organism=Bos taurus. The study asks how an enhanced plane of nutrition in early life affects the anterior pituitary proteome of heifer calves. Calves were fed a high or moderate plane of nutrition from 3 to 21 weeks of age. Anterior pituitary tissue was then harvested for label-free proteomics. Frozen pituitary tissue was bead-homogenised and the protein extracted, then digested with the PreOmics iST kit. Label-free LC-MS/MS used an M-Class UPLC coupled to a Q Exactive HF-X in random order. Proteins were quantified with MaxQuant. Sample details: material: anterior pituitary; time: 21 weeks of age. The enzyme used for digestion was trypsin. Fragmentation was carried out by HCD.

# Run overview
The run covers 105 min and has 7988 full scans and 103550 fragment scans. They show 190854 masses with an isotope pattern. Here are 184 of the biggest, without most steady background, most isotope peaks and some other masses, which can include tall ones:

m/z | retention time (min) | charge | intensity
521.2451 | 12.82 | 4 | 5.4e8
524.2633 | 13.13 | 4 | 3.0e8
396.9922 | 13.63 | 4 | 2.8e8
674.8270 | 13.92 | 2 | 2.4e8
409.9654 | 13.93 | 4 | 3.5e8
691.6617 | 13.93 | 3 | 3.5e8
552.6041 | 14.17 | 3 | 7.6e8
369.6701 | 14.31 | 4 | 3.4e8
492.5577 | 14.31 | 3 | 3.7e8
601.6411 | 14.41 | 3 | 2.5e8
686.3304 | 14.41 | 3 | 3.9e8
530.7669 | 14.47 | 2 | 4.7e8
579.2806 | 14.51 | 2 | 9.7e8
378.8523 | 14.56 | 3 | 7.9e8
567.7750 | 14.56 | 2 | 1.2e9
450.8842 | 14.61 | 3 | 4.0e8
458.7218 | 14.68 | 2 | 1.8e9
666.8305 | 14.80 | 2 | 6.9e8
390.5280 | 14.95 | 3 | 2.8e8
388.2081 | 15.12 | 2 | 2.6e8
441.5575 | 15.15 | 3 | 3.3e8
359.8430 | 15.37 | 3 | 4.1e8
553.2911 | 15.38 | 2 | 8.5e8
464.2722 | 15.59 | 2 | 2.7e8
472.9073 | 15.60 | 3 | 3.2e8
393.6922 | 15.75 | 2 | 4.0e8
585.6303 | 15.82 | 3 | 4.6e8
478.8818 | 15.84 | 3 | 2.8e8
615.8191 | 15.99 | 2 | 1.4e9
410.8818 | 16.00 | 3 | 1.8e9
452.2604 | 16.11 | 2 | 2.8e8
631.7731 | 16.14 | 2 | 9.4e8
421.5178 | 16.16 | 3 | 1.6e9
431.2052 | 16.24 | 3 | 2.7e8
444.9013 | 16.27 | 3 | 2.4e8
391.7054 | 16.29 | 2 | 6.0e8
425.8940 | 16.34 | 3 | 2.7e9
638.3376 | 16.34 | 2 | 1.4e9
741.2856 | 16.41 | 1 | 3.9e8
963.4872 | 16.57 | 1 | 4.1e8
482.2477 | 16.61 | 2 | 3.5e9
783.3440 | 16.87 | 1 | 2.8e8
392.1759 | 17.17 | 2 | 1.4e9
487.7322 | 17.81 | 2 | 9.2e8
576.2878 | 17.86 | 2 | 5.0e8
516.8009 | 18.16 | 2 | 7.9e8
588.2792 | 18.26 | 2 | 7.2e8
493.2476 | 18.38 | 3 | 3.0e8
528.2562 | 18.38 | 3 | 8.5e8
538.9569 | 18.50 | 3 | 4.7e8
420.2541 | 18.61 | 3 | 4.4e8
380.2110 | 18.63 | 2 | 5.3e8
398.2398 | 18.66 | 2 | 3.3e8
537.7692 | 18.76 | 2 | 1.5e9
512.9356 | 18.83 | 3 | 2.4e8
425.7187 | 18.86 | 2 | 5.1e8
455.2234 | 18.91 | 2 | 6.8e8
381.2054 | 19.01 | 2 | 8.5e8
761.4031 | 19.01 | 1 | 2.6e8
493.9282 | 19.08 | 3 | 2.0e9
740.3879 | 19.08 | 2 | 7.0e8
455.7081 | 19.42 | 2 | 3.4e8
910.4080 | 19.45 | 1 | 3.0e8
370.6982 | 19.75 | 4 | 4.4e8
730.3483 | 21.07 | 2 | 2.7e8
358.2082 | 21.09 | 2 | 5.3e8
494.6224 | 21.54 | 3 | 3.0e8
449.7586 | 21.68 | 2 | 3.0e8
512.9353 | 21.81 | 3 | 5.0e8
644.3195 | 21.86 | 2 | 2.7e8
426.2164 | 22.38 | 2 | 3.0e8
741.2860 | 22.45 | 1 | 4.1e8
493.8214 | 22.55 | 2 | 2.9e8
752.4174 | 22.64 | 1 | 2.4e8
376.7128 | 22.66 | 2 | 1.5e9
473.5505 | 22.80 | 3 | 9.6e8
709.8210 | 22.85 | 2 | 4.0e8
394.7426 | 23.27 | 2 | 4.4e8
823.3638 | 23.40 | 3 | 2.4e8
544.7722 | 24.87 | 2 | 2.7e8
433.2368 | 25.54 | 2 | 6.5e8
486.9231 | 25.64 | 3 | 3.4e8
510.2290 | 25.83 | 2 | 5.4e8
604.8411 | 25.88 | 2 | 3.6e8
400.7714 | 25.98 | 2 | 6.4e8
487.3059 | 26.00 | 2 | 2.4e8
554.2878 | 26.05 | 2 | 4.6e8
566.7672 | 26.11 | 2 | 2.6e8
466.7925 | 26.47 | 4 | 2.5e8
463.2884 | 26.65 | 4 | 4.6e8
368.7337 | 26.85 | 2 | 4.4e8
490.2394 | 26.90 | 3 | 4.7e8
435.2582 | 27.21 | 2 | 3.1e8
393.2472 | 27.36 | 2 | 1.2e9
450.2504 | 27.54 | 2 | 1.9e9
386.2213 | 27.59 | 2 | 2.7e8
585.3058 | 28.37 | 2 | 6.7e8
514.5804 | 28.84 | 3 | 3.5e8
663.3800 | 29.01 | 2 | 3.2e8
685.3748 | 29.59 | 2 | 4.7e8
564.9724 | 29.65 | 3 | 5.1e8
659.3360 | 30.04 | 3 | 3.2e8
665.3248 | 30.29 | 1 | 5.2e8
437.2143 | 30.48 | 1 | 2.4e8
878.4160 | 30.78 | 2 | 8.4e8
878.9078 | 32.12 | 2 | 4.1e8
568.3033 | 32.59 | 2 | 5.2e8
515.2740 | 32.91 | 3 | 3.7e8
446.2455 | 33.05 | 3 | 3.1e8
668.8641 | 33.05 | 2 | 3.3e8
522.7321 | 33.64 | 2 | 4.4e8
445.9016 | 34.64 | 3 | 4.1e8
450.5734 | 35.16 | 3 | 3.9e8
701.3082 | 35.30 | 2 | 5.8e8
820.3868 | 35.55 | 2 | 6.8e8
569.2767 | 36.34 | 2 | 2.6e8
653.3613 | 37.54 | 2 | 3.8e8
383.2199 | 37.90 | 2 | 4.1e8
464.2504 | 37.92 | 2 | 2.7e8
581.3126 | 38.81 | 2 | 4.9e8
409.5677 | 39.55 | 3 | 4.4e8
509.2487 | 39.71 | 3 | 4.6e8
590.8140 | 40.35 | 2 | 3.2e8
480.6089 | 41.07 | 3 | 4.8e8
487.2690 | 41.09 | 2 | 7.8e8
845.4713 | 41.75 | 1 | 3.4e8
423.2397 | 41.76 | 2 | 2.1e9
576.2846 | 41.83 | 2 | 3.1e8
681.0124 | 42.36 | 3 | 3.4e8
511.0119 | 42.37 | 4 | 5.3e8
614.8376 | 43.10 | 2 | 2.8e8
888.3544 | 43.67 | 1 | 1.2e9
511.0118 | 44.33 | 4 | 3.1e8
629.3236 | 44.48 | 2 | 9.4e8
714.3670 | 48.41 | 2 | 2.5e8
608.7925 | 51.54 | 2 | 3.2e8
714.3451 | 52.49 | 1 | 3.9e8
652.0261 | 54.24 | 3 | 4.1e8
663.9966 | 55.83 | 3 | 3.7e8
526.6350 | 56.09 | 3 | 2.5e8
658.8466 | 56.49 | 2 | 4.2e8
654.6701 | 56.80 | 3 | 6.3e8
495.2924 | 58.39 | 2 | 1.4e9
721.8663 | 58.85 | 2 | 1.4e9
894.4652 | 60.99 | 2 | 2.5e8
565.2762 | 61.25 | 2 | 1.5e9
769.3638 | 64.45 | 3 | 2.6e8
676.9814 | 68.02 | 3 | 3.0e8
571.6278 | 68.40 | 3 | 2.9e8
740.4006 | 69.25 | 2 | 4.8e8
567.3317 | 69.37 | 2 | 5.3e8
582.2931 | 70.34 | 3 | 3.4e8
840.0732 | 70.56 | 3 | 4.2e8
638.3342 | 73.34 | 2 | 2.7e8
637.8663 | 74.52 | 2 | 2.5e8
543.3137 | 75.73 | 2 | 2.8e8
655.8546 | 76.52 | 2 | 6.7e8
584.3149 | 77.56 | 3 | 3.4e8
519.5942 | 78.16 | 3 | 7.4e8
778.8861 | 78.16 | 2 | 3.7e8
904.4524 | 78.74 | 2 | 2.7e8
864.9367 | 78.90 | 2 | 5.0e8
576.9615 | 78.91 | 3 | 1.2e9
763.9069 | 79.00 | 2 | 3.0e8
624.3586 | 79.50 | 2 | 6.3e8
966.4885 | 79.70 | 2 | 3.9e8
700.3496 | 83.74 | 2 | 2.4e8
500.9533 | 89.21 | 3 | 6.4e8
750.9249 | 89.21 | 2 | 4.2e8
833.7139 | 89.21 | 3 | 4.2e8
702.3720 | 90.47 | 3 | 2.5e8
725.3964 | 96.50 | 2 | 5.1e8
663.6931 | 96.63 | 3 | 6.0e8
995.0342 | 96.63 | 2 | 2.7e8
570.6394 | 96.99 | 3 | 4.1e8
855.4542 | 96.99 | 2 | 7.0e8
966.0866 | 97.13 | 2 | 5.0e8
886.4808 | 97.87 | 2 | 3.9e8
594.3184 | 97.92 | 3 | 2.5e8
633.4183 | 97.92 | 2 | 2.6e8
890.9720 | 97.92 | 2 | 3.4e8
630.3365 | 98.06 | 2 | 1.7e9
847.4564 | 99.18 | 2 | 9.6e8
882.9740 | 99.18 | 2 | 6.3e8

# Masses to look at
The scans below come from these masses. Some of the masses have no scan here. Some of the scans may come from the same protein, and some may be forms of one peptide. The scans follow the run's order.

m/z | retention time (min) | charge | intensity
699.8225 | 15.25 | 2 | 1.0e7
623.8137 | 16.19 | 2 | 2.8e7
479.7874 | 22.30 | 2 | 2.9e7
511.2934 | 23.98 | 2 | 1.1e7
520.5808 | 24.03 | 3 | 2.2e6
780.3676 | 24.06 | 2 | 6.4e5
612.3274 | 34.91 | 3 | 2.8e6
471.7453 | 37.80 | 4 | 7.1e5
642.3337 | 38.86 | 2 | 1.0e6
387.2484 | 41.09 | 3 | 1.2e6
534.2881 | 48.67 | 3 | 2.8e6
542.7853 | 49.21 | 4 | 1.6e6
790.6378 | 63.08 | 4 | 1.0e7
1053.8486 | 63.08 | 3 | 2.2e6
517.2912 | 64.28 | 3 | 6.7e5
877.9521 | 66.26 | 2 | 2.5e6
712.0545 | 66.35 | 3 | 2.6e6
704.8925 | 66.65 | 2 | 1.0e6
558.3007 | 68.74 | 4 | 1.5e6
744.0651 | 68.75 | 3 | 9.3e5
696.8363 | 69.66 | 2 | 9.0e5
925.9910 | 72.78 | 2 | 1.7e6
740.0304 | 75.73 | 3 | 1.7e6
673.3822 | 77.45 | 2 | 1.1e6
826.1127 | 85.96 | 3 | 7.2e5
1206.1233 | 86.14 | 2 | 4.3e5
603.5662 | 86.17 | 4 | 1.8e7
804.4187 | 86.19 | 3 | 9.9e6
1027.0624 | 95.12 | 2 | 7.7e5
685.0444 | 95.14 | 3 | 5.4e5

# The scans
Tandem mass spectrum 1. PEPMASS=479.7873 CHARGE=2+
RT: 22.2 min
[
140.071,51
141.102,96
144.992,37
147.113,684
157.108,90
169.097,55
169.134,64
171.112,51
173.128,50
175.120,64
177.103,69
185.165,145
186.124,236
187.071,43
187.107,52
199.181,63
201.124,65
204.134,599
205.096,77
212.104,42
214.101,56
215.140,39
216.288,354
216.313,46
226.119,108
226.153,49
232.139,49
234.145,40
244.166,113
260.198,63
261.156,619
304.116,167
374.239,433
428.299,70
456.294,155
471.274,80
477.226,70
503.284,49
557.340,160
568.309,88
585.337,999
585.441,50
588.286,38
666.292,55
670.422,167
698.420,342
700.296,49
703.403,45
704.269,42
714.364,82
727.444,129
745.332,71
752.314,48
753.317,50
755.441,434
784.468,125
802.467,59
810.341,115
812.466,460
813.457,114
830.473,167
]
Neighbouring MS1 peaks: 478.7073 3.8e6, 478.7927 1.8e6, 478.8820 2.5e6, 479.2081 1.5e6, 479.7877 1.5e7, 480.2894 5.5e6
Leading candidate: RVSLELGGK [99%]
Annotation: 147.11: y1+, 171.11: internal-LG, 173.13: internal-SL-CO, 186.12: y2-H2O+, 187.11: y2-NH3+, 201.12: internal-SL, 204.13: y2+, 261.16: y3+, 374.24: y4+, 428.30: a4+, 456.29: b4+, 471.27: precursor-NH3++, 503.28: y5+, 557.34: a5+, 568.31: b5-NH3+, 585.34: b5+, 670.42: a6+, 698.42: b6+, 703.40: y7+, 727.44: a7+, 755.44: b7+, 784.47: a8+, 802.47: y8+, 812.47: b8+

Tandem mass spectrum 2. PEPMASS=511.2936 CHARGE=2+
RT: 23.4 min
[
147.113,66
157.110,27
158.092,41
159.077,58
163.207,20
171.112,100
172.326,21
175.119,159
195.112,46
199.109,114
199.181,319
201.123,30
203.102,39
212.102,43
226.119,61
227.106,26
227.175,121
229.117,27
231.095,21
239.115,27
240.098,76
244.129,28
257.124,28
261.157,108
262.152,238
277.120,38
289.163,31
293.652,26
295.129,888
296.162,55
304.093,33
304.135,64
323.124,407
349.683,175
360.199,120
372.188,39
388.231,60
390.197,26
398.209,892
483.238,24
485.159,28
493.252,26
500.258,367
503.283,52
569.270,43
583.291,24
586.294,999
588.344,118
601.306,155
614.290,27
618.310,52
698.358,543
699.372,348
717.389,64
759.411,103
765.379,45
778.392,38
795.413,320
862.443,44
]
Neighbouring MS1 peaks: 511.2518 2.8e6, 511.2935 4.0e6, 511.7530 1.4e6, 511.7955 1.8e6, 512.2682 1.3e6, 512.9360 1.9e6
Leading candidate: LLPPTPNNR [99%]
Annotation: 157.11: y1-H2O+, 158.09: y1-NH3+, 175.12: y1+, 199.18: a2+, 227.18: b2+, 289.16: y2+, 296.16: internal-PPT, 349.68: y6++, 398.21: y7++, 500.26: y4+, 583.29: y5-H2O+, 601.31: y5+, 698.36: y6+, 778.39: y7-NH3+, 795.41: y7+

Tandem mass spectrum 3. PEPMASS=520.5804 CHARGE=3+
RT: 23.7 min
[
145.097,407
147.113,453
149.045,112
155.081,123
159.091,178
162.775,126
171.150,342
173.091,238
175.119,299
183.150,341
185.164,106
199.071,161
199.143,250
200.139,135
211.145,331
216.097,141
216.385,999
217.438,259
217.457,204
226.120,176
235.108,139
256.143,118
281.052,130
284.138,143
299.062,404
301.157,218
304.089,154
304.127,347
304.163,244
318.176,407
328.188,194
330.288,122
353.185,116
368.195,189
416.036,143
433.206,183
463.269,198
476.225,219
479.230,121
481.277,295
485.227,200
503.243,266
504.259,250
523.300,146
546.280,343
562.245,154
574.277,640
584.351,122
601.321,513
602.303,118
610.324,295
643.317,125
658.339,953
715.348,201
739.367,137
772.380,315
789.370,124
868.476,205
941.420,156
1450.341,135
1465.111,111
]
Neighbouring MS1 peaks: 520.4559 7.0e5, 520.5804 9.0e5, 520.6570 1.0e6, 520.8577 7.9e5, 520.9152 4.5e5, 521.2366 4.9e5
Leading candidate: EGAKLEC[+57.0215]GGGPWGNK [99%]
Annotation: 147.11: y1+, 159.09: immonium W, 301.16: y5++, 318.18: y3+, 368.20: b4-H2O+, 481.28: b5-H2O+, 504.26: y4+, 601.32: y5+, 610.32: b6-H2O+, 658.34: y6+, 715.35: y7+, 772.38: y8+, 941.42: b10-H2O+

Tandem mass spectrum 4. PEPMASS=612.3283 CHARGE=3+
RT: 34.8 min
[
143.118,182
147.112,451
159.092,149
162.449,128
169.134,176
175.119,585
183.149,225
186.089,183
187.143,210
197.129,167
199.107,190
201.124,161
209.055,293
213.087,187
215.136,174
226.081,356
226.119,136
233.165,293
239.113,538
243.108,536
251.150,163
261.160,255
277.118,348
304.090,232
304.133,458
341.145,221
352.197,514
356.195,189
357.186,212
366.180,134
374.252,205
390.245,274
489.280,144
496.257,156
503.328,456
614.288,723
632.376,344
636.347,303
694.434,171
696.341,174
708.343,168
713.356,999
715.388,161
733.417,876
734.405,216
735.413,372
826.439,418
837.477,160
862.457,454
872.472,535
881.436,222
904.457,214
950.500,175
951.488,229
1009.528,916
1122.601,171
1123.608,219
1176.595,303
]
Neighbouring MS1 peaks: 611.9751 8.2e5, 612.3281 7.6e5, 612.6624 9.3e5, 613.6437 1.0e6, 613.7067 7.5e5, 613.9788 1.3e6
Leading candidate: KNGEGQVLFETEISRK [99%]
Annotation: 147.11: y1+, 226.12: b2-NH3+, 390.25: y3+, 496.26: y8-H2O++, 503.33: y4+, 614.29: b6+, 632.38: y5+, 713.36: b7+, 733.42: y6+, 826.44: b8+, 862.46: y7+, 1009.53: y8+

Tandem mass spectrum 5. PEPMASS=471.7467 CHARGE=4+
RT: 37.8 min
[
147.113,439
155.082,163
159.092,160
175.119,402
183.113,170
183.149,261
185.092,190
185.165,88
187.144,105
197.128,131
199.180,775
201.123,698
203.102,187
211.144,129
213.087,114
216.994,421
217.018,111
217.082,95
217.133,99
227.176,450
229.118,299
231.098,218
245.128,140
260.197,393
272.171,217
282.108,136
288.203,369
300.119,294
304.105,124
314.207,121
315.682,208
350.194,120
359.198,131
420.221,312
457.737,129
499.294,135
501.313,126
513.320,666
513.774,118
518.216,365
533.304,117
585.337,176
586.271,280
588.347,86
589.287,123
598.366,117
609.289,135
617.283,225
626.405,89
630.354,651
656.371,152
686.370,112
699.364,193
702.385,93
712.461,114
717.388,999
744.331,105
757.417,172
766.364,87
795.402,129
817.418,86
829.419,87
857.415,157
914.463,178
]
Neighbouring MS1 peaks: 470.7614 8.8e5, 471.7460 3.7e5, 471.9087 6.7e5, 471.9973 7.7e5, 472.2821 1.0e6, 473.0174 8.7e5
Leading candidate: IDSFHVTGLPDNSTKPR [99%]
Annotation: 175.12: y1+, 201.12: a2+, 229.12: b2+, 272.17: y2+, 457.74: y8++, 501.31: y4+, 588.35: y5+, 702.39: y6+, 817.42: y7+, 829.42: a8+, 857.42: b8+, 914.46: y8+

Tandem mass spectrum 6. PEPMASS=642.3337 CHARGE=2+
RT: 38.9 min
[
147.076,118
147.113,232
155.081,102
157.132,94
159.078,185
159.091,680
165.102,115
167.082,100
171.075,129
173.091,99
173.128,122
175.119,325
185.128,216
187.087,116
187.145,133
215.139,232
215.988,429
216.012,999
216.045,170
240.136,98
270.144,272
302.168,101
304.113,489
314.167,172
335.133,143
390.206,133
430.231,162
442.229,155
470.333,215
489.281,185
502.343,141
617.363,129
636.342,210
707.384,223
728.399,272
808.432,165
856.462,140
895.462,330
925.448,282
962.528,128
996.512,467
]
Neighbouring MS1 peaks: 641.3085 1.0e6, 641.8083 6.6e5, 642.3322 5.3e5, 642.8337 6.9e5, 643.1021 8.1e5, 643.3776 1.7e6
Leading candidate: SSITSTAFVTGGR [99%]
Annotation: 147.08: a2+, 175.12: y1+, 270.14: b3-H2O+, 390.21: y4+, 489.28: y5+, 636.34: y6+, 707.38: y7+, 808.43: y8+, 895.46: y9+, 996.51: y10+

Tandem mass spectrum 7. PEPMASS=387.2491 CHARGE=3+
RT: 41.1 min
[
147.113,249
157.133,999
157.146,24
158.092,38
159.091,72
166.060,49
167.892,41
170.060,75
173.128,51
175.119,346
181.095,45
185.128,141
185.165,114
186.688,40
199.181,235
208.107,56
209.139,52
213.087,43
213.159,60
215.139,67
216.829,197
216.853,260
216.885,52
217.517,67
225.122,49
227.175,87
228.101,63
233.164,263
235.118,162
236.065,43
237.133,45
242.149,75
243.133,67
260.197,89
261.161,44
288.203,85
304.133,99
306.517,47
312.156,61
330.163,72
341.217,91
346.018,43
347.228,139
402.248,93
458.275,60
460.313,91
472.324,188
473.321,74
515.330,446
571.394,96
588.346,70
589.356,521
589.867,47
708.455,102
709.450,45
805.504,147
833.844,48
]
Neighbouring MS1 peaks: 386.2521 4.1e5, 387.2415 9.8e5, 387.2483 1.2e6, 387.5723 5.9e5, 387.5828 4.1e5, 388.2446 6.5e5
Leading candidate: ILQPHVIAIR [99%]
Annotation: 158.09: y1-NH3+, 175.12: y1+, 199.18: a2+, 227.18: b2+, 288.20: y2+, 472.32: y4+, 571.39: y5+, 708.46: y6+, 805.50: y7+

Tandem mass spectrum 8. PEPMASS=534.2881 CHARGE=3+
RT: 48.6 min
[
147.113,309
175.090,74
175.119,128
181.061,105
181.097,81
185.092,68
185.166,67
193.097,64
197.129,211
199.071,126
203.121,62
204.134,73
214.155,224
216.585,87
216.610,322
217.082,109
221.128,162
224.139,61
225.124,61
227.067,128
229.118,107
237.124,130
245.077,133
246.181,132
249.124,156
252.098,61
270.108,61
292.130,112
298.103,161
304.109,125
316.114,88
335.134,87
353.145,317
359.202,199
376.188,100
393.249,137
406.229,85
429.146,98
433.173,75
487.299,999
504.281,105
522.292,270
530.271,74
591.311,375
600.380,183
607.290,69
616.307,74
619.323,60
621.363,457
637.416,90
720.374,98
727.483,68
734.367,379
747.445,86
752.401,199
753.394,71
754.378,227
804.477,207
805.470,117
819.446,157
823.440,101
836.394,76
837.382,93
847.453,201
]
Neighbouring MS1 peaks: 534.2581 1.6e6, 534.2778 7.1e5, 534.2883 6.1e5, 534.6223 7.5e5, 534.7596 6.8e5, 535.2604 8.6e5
Leading candidate: QIYQTYGFLPSRK [90%]
Annotation: 147.11: y1+, 214.16: a2+, 224.14: b2-H2O+, 225.12: b2-NH3+, 487.30: y4+, 600.38: y5+, 616.31: b5-H2O+, 747.45: y6+, 804.48: y7+, 836.39: b7-H2O+, 837.38: b7-NH3+
Likely interfering peptide: EDAMVEFVK (2+), giving 245.08: b2+, 246.18: y2+, 316.11: b3+, 393.25: y3+, 522.29: y4+, 621.36: y5+, 752.40: y6+, 823.44: y7+

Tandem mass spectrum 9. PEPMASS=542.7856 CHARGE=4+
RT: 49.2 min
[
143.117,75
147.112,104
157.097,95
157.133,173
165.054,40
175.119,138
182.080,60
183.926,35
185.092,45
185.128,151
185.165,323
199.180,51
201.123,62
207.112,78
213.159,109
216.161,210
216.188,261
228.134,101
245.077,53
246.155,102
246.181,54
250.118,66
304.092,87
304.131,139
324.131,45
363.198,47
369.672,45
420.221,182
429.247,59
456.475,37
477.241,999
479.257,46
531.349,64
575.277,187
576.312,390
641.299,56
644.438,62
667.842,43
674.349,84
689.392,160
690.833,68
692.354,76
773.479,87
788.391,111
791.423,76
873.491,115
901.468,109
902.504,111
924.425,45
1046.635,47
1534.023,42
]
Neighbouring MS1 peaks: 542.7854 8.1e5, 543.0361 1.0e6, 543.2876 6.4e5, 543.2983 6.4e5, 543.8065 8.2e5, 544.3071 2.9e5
Leading candidate: EGHLEKTEIDEVVLVGGSTR [99%]
Annotation: 175.12: y1+, 324.13: b3+, 363.20: y3+, 420.22: y4+, 477.24: y5+, 576.31: y6+, 641.30: b11++, 689.39: y7+, 690.83: b12++, 788.39: b14-NH3++

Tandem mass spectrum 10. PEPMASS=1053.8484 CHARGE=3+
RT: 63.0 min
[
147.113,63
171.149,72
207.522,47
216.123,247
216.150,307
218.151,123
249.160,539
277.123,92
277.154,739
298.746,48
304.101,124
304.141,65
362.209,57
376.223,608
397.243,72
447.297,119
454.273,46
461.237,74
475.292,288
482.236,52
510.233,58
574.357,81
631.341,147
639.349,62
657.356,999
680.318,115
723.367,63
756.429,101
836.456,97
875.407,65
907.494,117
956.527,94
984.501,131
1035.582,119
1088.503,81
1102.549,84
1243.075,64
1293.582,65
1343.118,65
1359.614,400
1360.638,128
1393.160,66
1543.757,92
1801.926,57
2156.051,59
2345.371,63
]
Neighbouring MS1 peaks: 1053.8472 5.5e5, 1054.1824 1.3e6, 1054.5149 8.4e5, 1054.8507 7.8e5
Leading candidate: YLVVVTDGHPLEGYKEPC[+57.0215]GGLEDAVNEAK [99%]
Annotation: 147.11: y1+, 218.15: y2+, 249.16: a2+, 277.15: b2+, 376.22: b3+, 447.30: a4+, 461.24: y4+, 475.29: b4+, 574.36: b5+, 631.34: y6+, 680.32: y13++, 836.46: b15++, 875.41: y8+, 984.50: b9+, 1088.50: y20++, 1102.55: y11+, 1243.08: y23++, 1293.58: y24++, 1343.12: y25++, 1359.61: y13+, 1543.76: b14+

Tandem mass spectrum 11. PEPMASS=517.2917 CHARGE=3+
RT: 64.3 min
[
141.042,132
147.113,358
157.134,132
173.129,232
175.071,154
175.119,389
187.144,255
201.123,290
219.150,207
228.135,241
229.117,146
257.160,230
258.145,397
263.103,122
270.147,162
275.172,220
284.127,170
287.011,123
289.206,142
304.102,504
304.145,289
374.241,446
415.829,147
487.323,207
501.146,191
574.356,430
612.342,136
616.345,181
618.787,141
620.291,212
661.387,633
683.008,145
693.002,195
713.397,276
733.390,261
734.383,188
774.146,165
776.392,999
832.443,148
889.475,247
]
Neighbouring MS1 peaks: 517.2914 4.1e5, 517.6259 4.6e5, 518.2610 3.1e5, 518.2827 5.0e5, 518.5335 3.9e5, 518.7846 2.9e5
Leading candidate: LYRLDDLSSIVQK [99%]
Annotation: 147.11: y1+, 257.16: y2-H2O+, 258.15: y2-NH3+, 275.17: y2+, 374.24: y3+, 487.32: y4+, 574.36: y5+, 661.39: y6+, 776.39: b6+, 889.48: b7+

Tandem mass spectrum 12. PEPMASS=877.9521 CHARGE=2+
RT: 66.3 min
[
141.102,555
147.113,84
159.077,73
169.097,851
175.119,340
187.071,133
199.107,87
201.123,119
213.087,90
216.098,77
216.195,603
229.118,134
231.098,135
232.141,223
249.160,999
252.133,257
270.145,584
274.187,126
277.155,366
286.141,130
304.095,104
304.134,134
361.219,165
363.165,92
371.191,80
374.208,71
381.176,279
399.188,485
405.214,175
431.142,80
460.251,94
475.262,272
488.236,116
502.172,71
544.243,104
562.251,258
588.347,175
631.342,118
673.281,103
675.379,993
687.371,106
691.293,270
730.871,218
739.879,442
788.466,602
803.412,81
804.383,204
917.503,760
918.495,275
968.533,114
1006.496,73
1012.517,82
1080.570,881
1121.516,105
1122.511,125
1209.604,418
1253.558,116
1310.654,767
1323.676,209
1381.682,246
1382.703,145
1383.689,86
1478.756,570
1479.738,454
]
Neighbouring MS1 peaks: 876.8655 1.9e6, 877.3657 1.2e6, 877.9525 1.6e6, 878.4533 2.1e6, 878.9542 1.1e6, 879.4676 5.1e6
Leading candidate: LYPATEYEISLNSVR [99%]
Annotation: 141.10: internal-PA-CO, 169.10: internal-PA, 175.12: y1+, 201.12: internal-IS, 213.09: internal-TE-H2O, 231.10: internal-TE, 249.16: a2+, 252.13: internal-PAT-H2O, 270.15: internal-PAT, 274.19: y2+, 277.16: b2+, 361.22: y3+, 374.21: b3+, 399.19: internal-PATE, 475.26: y4+, 562.25: internal-PATEY, 588.35: y5+, 675.38: y6+, 691.29: internal-PATEYE, 730.87: y13-H2O++, 739.88: y13++, 788.47: y7+, 917.50: y8+, 1080.57: y9+, 1209.60: y10+, 1310.65: y11+, 1381.68: y12+, 1478.76: y13+

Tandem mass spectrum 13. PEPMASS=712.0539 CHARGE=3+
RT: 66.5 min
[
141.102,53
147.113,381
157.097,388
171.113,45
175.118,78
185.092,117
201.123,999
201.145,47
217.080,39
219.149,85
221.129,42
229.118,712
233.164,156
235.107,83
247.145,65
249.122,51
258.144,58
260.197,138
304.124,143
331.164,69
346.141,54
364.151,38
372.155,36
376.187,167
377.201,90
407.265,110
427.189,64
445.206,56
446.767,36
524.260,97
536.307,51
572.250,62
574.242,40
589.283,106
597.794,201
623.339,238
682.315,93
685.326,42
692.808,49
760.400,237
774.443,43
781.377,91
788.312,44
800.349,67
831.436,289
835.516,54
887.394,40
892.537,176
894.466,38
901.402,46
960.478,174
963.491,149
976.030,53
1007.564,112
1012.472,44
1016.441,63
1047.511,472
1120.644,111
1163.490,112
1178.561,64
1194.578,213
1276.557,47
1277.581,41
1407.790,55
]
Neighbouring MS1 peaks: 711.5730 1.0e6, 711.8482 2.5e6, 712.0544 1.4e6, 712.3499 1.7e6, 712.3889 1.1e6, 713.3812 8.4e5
Leading candidate: SPPTSASVSTVIDGPTHILVR [90%]
Annotation: 157.10: a2+, 175.12: y1+, 185.09: b2+, 446.77: y8++, 835.52: y7+, 892.54: y8+, 1007.56: y9+, 1120.64: y10+, 1407.79: y13+

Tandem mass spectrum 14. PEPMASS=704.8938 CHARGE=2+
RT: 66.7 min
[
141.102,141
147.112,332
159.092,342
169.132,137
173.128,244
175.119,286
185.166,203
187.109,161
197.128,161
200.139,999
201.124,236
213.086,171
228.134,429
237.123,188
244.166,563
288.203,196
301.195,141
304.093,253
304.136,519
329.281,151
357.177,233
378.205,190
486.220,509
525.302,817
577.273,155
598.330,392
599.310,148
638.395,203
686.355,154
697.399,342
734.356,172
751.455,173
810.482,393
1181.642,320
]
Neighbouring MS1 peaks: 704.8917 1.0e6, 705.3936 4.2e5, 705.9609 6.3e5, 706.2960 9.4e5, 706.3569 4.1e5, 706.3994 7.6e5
Leading candidate: [+57.0215]-GLEELLVGGSHLK [65%]
Annotation: 147.11: y1+, 200.14: a2+, 228.13: b2+, 357.18: b3+, 486.22: b4+, 598.33: y6+, 697.40: y7+, 810.48: y8+, 1181.64: y11+

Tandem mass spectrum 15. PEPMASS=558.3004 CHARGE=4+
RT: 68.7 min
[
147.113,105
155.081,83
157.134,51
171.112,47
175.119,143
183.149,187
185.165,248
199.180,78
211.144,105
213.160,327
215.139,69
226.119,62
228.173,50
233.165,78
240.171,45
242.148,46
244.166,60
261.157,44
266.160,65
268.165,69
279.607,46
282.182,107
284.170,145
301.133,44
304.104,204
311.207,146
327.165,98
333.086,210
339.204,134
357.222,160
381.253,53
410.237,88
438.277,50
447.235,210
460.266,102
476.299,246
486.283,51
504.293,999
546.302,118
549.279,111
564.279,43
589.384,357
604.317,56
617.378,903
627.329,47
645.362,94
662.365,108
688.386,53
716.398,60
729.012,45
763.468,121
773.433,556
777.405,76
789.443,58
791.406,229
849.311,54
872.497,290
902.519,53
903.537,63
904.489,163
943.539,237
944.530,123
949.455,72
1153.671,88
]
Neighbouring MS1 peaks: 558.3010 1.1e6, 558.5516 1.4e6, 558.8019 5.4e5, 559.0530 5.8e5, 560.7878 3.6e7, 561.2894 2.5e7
Leading candidate: RVTFLC[+57.0215]GDAGPLAVGAVVYHK [99%]
Annotation: 147.11: y1+, 155.08: internal-GP, 171.11: internal-AV, 183.15: internal-PL-CO, 211.14: internal-PL, 226.12: internal-AGP, 233.17: internal-FL-CO, 261.16: internal-FL, 266.16: y2-H2O+, 268.17: internal-GPL, 282.18: internal-PLA, 284.17: y2+, 333.09: internal-C[+57.0215]GD, 339.20: internal-AGPL, 357.22: b3+, 447.24: y3+, 476.30: a4+, 486.28: b4-H2O+, 504.29: b4+, 546.30: y4+, 589.38: a5+, 617.38: b5+, 645.36: y5+, 716.40: y6+, 773.43: y7+, 777.41: b6+, 872.50: y8+, 943.54: y9+, 949.46: b8+, 1153.67: y11+
Likely interfering peptide: VLIEILC[+57.0215]TR (2+), giving 175.12: y1+, 213.16: b2+, 549.28: y4+, 662.37: y5+, 791.41: y6+, 904.49: y7+

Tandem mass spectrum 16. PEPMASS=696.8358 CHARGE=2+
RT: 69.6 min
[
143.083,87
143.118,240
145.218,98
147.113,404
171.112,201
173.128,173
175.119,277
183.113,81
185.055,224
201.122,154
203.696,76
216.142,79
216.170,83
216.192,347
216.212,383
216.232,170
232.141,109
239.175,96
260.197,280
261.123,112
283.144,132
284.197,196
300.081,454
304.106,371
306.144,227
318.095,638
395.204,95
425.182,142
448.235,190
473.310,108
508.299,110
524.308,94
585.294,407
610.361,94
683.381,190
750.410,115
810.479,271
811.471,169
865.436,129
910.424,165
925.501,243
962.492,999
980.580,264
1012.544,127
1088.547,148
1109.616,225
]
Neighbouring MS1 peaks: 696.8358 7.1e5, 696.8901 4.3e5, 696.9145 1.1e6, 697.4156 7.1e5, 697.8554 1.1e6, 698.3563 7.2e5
Leading candidate: DSDLPDELLYGR [99%]
Annotation: 175.12: y1+, 185.06: b2-H2O+, 232.14: y2+, 300.08: b3-H2O+, 318.10: b3+, 395.20: y3+, 750.41: y6+, 865.44: y7+, 962.49: y8+

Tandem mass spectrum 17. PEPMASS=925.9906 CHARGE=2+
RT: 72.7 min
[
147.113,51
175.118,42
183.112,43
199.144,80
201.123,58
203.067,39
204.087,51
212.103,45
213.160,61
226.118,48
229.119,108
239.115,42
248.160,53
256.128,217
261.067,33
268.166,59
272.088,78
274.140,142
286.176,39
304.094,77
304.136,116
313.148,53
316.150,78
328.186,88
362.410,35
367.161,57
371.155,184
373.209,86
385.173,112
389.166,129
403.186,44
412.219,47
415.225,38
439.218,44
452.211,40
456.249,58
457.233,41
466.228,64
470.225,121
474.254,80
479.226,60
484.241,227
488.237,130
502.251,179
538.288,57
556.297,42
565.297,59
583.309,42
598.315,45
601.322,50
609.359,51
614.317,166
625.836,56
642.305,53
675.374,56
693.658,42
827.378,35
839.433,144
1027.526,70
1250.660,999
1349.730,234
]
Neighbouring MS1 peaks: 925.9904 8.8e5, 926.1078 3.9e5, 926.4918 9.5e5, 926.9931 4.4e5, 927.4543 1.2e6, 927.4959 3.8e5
Leading candidate: LDSSVVPNTVTEFTITK [99%]
Annotation: 147.11: y1+, 199.14: internal-VV, 201.12: a2+, 203.07: internal-DS, 212.10: internal-PN, 229.12: b2+, 248.16: y2+, 256.13: internal-SSV-H2O, 268.17: internal-SVV-H2O, 274.14: internal-SSV, 286.18: internal-SVV, 313.15: internal-PNT, 316.15: b3+, 373.21: internal-SSVV, 385.17: b4-H2O+, 389.17: internal-DSSV, 403.19: b4+, 412.22: internal-VPNT, 474.25: a5+, 484.24: b5-H2O+, 502.25: b5+, 583.31: b6-H2O+, 601.32: b6+, 609.36: y5+, 625.84: y11++, 642.31: internal-PNTVTE, 675.37: y12++, 1250.66: y11+, 1349.73: y12+

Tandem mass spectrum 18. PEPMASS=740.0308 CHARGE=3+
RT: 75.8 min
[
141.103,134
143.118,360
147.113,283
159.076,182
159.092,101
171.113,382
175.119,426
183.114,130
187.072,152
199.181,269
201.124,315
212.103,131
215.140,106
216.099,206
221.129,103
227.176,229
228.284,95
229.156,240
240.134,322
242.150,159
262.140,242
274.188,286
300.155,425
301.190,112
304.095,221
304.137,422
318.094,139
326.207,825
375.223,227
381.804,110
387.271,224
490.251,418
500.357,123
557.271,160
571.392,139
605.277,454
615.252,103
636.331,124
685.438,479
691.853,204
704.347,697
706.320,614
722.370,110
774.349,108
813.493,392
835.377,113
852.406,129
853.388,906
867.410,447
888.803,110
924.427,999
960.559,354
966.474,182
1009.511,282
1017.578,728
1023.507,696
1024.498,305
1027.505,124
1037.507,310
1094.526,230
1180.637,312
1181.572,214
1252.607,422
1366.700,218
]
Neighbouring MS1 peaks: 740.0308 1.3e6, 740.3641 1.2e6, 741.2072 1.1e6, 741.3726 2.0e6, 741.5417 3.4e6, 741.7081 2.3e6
Leading candidate: RANNTFYGLSAGIFTN[+0.9840]DIDK [99%]
Annotation: 143.12: internal-GL-CO, 147.11: y1+, 159.08: internal-SA, 171.11: internal-GL, 183.11: internal-LS-H2O, 201.12: internal-LS, 216.10: internal-NT, 242.15: internal-AGI, 262.14: y2+, 375.22: y3+, 490.25: y4+, 557.27: b5+, 605.28: y5+, 704.35: b6+, 706.32: y6+, 835.38: y7-H2O+, 853.39: y7+, 867.41: b7+, 924.43: b8+, 966.47: y8+, 1023.51: y9+, 1037.51: b9+, 1094.53: y10+, 1181.57: y11+, 1252.61: b12+

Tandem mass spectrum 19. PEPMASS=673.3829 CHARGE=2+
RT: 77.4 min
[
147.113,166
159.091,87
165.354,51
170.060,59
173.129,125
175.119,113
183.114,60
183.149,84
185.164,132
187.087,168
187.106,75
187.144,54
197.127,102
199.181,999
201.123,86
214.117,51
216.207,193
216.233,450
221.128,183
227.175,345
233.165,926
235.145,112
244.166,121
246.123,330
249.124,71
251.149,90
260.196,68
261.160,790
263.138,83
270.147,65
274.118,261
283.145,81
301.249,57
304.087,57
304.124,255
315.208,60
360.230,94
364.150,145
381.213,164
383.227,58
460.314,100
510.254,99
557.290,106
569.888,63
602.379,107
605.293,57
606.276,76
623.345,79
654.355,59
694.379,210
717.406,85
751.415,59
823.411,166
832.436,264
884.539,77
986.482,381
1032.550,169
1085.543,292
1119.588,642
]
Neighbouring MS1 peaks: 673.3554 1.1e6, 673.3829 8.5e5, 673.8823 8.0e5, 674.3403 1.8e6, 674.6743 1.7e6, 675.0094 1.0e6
Leading candidate: LLSSLDDAASLLK [99%]
Annotation: 147.11: y1+, 199.18: a2+, 227.18: b2+, 260.20: y2+, 383.23: b4-H2O+, 460.31: y4+, 602.38: y6+, 717.41: y7+, 832.44: y8+, 1032.55: y10+, 1119.59: y11+
Likely interfering peptide: FLVYEALEYAK (2+), giving 261.16: b2+, 381.21: y3+, 510.25: y4+, 823.41: y7+, 986.48: y8+, 1085.54: y9+

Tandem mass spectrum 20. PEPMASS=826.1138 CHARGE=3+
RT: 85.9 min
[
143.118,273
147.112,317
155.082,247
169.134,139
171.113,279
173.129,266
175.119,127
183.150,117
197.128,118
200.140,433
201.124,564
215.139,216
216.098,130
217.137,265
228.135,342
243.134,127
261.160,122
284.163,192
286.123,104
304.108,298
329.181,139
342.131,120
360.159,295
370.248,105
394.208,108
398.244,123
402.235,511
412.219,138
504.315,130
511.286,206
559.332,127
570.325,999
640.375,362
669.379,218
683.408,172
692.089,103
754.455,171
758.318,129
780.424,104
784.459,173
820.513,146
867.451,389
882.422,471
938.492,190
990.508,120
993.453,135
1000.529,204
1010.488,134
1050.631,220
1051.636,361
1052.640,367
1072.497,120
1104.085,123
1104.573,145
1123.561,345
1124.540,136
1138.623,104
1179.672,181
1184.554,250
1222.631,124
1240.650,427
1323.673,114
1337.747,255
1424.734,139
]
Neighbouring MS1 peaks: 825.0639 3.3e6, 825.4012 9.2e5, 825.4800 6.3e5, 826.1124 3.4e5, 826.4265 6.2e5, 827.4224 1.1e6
Leading candidate: GLVGAVTRPTGGIIDMASSTFQGIK [90%]
Annotation: 143.12: a2+, 147.11: y1+, 171.11: b2+, 398.24: b5+, 754.46: b8+, 780.42: y7+, 867.45: y8+, 938.49: y9+, 990.51: y19++, 1104.09: y22++, 1179.67: b13+, 1184.55: y11+

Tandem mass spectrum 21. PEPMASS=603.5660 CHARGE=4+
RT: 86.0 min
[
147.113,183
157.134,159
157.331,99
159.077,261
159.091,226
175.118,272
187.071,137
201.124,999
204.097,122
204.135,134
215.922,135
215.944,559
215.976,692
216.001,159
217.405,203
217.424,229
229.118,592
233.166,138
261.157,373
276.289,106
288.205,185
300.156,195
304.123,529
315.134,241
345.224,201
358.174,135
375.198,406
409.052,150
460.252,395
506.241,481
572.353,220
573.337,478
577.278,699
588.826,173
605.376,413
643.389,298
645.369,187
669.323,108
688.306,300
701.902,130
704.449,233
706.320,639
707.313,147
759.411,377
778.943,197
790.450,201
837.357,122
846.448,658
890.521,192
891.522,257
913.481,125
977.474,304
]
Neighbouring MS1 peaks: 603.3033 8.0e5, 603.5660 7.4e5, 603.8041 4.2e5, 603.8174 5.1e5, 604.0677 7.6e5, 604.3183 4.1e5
Leading candidate: LADLIERDHLLLATMEAMNGGK [98%]
Annotation: 147.11: y1+, 157.13: a2+, 204.14: y2+, 261.16: y3+, 300.16: b3+, 358.17: y4-NH3+, 375.20: y4+, 506.24: y5+, 577.28: y6+, 588.83: b10++, 645.37: b11++, 688.31: y7-H2O+, 701.90: b12++, 706.32: y7+, 778.94: b14-H2O++, 837.36: y8+

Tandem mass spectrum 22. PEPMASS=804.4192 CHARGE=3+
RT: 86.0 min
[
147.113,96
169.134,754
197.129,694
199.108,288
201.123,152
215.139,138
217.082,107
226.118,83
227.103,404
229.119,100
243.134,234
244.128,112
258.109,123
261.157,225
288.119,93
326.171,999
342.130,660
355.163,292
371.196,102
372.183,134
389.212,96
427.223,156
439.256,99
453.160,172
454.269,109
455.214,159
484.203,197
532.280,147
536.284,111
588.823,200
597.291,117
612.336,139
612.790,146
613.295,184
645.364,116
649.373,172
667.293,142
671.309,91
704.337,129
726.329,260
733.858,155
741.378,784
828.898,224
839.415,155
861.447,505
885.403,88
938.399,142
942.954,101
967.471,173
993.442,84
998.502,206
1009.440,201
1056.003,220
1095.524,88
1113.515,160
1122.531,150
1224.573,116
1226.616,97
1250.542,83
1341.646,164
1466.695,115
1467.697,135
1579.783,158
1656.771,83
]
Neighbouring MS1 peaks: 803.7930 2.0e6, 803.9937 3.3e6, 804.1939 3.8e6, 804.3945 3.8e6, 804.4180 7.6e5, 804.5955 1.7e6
Same neutral mass as scan 21, at another charge and at about the same time. Shared peaks include that scan's b10++, b11++, y1+ and y3+.
Leading candidate: LADLIERDHLLLATMEAMNGGK [90%]
Annotation: 147.11: y1+, 244.13: y3-NH3+, 261.16: y3+, 532.28: b9++, 588.82: b10++, 645.36: b11++, 938.40: y9+, 1009.44: y10+, 1122.53: y11+

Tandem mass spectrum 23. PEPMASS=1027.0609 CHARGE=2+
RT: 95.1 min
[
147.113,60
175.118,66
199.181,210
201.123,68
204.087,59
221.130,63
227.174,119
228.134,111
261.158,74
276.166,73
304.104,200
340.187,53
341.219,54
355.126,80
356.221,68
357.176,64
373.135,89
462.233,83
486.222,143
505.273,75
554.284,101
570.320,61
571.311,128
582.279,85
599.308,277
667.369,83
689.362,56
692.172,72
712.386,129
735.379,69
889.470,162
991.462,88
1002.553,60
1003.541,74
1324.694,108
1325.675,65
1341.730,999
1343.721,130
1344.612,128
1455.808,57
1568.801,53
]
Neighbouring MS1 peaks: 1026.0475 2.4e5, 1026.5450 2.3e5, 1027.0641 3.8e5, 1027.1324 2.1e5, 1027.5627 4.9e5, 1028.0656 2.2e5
Leading candidate: IIEENIPELLSLNLSNNK [99%]
Annotation: 147.11: y1+, 199.18: a2+, 201.12: internal-LS, 227.17: b2+, 228.13: internal-NI, 261.16: y2+, 340.19: internal-IPE, 341.22: internal-LNL, 355.13: internal-EEN-H2O, 356.22: b3+, 357.18: internal-ENI, 373.14: internal-EEN, 462.23: y4+, 486.22: internal-IEEN, 571.31: a5+, 582.28: b5-NH3+, 599.31: b5+, 689.36: y6+, 712.39: b6+, 889.47: y8+, 1002.55: y9+, 1324.69: y12-NH3+, 1341.73: y12+

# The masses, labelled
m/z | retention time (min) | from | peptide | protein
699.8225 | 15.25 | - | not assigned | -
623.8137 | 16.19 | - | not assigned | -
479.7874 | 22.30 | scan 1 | RVSLELGGK | ALDH1A1
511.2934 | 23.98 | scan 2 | LLPPTPNNR | COL6A1
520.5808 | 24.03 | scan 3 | EGAKLEC[+57.0215]GGGPWGNK | ALDH1A1
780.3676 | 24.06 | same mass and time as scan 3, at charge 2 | EGAKLEC[+57.0215]GGGPWGNK | ALDH1A1
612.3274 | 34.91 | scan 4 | KNGEGQVLFETEISRK | HSPA13
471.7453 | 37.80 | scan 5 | IDSFHVTGLPDNSTKPR | VPS13A
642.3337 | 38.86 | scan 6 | SSITSTAFVTGGR | TNR
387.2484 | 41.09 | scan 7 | ILQPHVIAIR | VPS13A
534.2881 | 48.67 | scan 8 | QIYQTYGFLPSRK | HSPA13
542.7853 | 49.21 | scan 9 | EGHLEKTEIDEVVLVGGSTR | HSPA13
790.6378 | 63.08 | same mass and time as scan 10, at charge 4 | YLVVVTDGHPLEGYKEPC[+57.0215]GGLEDAVNEAK | COL6A1
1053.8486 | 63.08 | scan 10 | YLVVVTDGHPLEGYKEPC[+57.0215]GGLEDAVNEAK | COL6A1
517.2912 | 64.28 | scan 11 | LYRLDDLSSIVQK | NXF1
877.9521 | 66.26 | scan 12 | LYPATEYEISLNSVR | TNR
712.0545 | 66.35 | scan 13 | SPPTSASVSTVIDGPTHILVR | TNR
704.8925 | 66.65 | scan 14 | [+57.0215]-GLEELLVGGSHLK (uncertain) | COL6A1, if the peptide is right
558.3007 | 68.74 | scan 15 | RVTFLC[+57.0215]GDAGPLAVGAVVYHK | LANCL2
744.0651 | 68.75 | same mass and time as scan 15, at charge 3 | RVTFLC[+57.0215]GDAGPLAVGAVVYHK | LANCL2
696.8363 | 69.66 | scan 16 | DSDLPDELLYGR | LANCL2
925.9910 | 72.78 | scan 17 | LDSSVVPNTVTEFTITK | TNR
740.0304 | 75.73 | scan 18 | RANNTFYGLSAGIFTN[+0.9840]DIDK | ALDH1A1
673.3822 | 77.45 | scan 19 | LLSSLDDAASLLK | VPS13A
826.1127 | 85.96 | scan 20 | GLVGAVTRPTGGIIDMASSTFQGIK | VPS13A
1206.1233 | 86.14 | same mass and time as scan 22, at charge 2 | LADLIERDHLLLATMEAMNGGK | ALDH1A1
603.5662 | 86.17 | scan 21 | LADLIERDHLLLATMEAMNGGK | ALDH1A1
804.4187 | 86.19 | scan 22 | LADLIERDHLLLATMEAMNGGK | ALDH1A1
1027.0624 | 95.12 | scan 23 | IIEENIPELLSLNLSNNK | NXF1
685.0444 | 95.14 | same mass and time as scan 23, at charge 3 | IIEENIPELLSLNLSNNK | NXF1

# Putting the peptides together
- Scans 1, 3, 18, 21 and 22: 4 peptides of Aldehyde dehydrogenase 1A1 (ALDH1A1, P48644). These scans cover residues 92-113, 265-273, 364-378 and 420-439 of its 501 residues.
- Scans 2 and 10: 2 peptides of Collagen alpha-1(VI) chain (COL6A1, E1BI98). These scans cover residues 152-180 and 714-722 of its 1027 residues. Scan 14 may belong here too.
- Scans 4, 8 and 9: 3 peptides of Heat shock 70 kDa protein 13 (HSPA13, Q2TBX4). These scans cover residues 270-282, 353-368 and 391-410 of its 471 residues.
- Scans 5, 7, 19 and 20: 4 peptides of Vacuolar protein sorting 13 homolog A (VPS13A, F1MM35). These scans cover residues 536-565, 2612-2621 and 2999-3023 of its 3173 residues.
- Scans 6, 12, 13 and 17: 4 peptides of Tenascin-R (TNR, E1BKN2). These scans cover residues 493-513, 906-937 and 1118-1130 of its 1358 residues.
- Scans 11 and 23: 2 peptides of Nuclear RNA export factor 1 (NXF1, Q1RMS5). These scans cover residues 260-290 of its 620 residues.
- Scans 15 and 16: 2 peptides of LanC-like protein 2 (LANCL2, A0AAF6DMH4). These scans cover residues 139-159 and 184-195 of its 451 residues.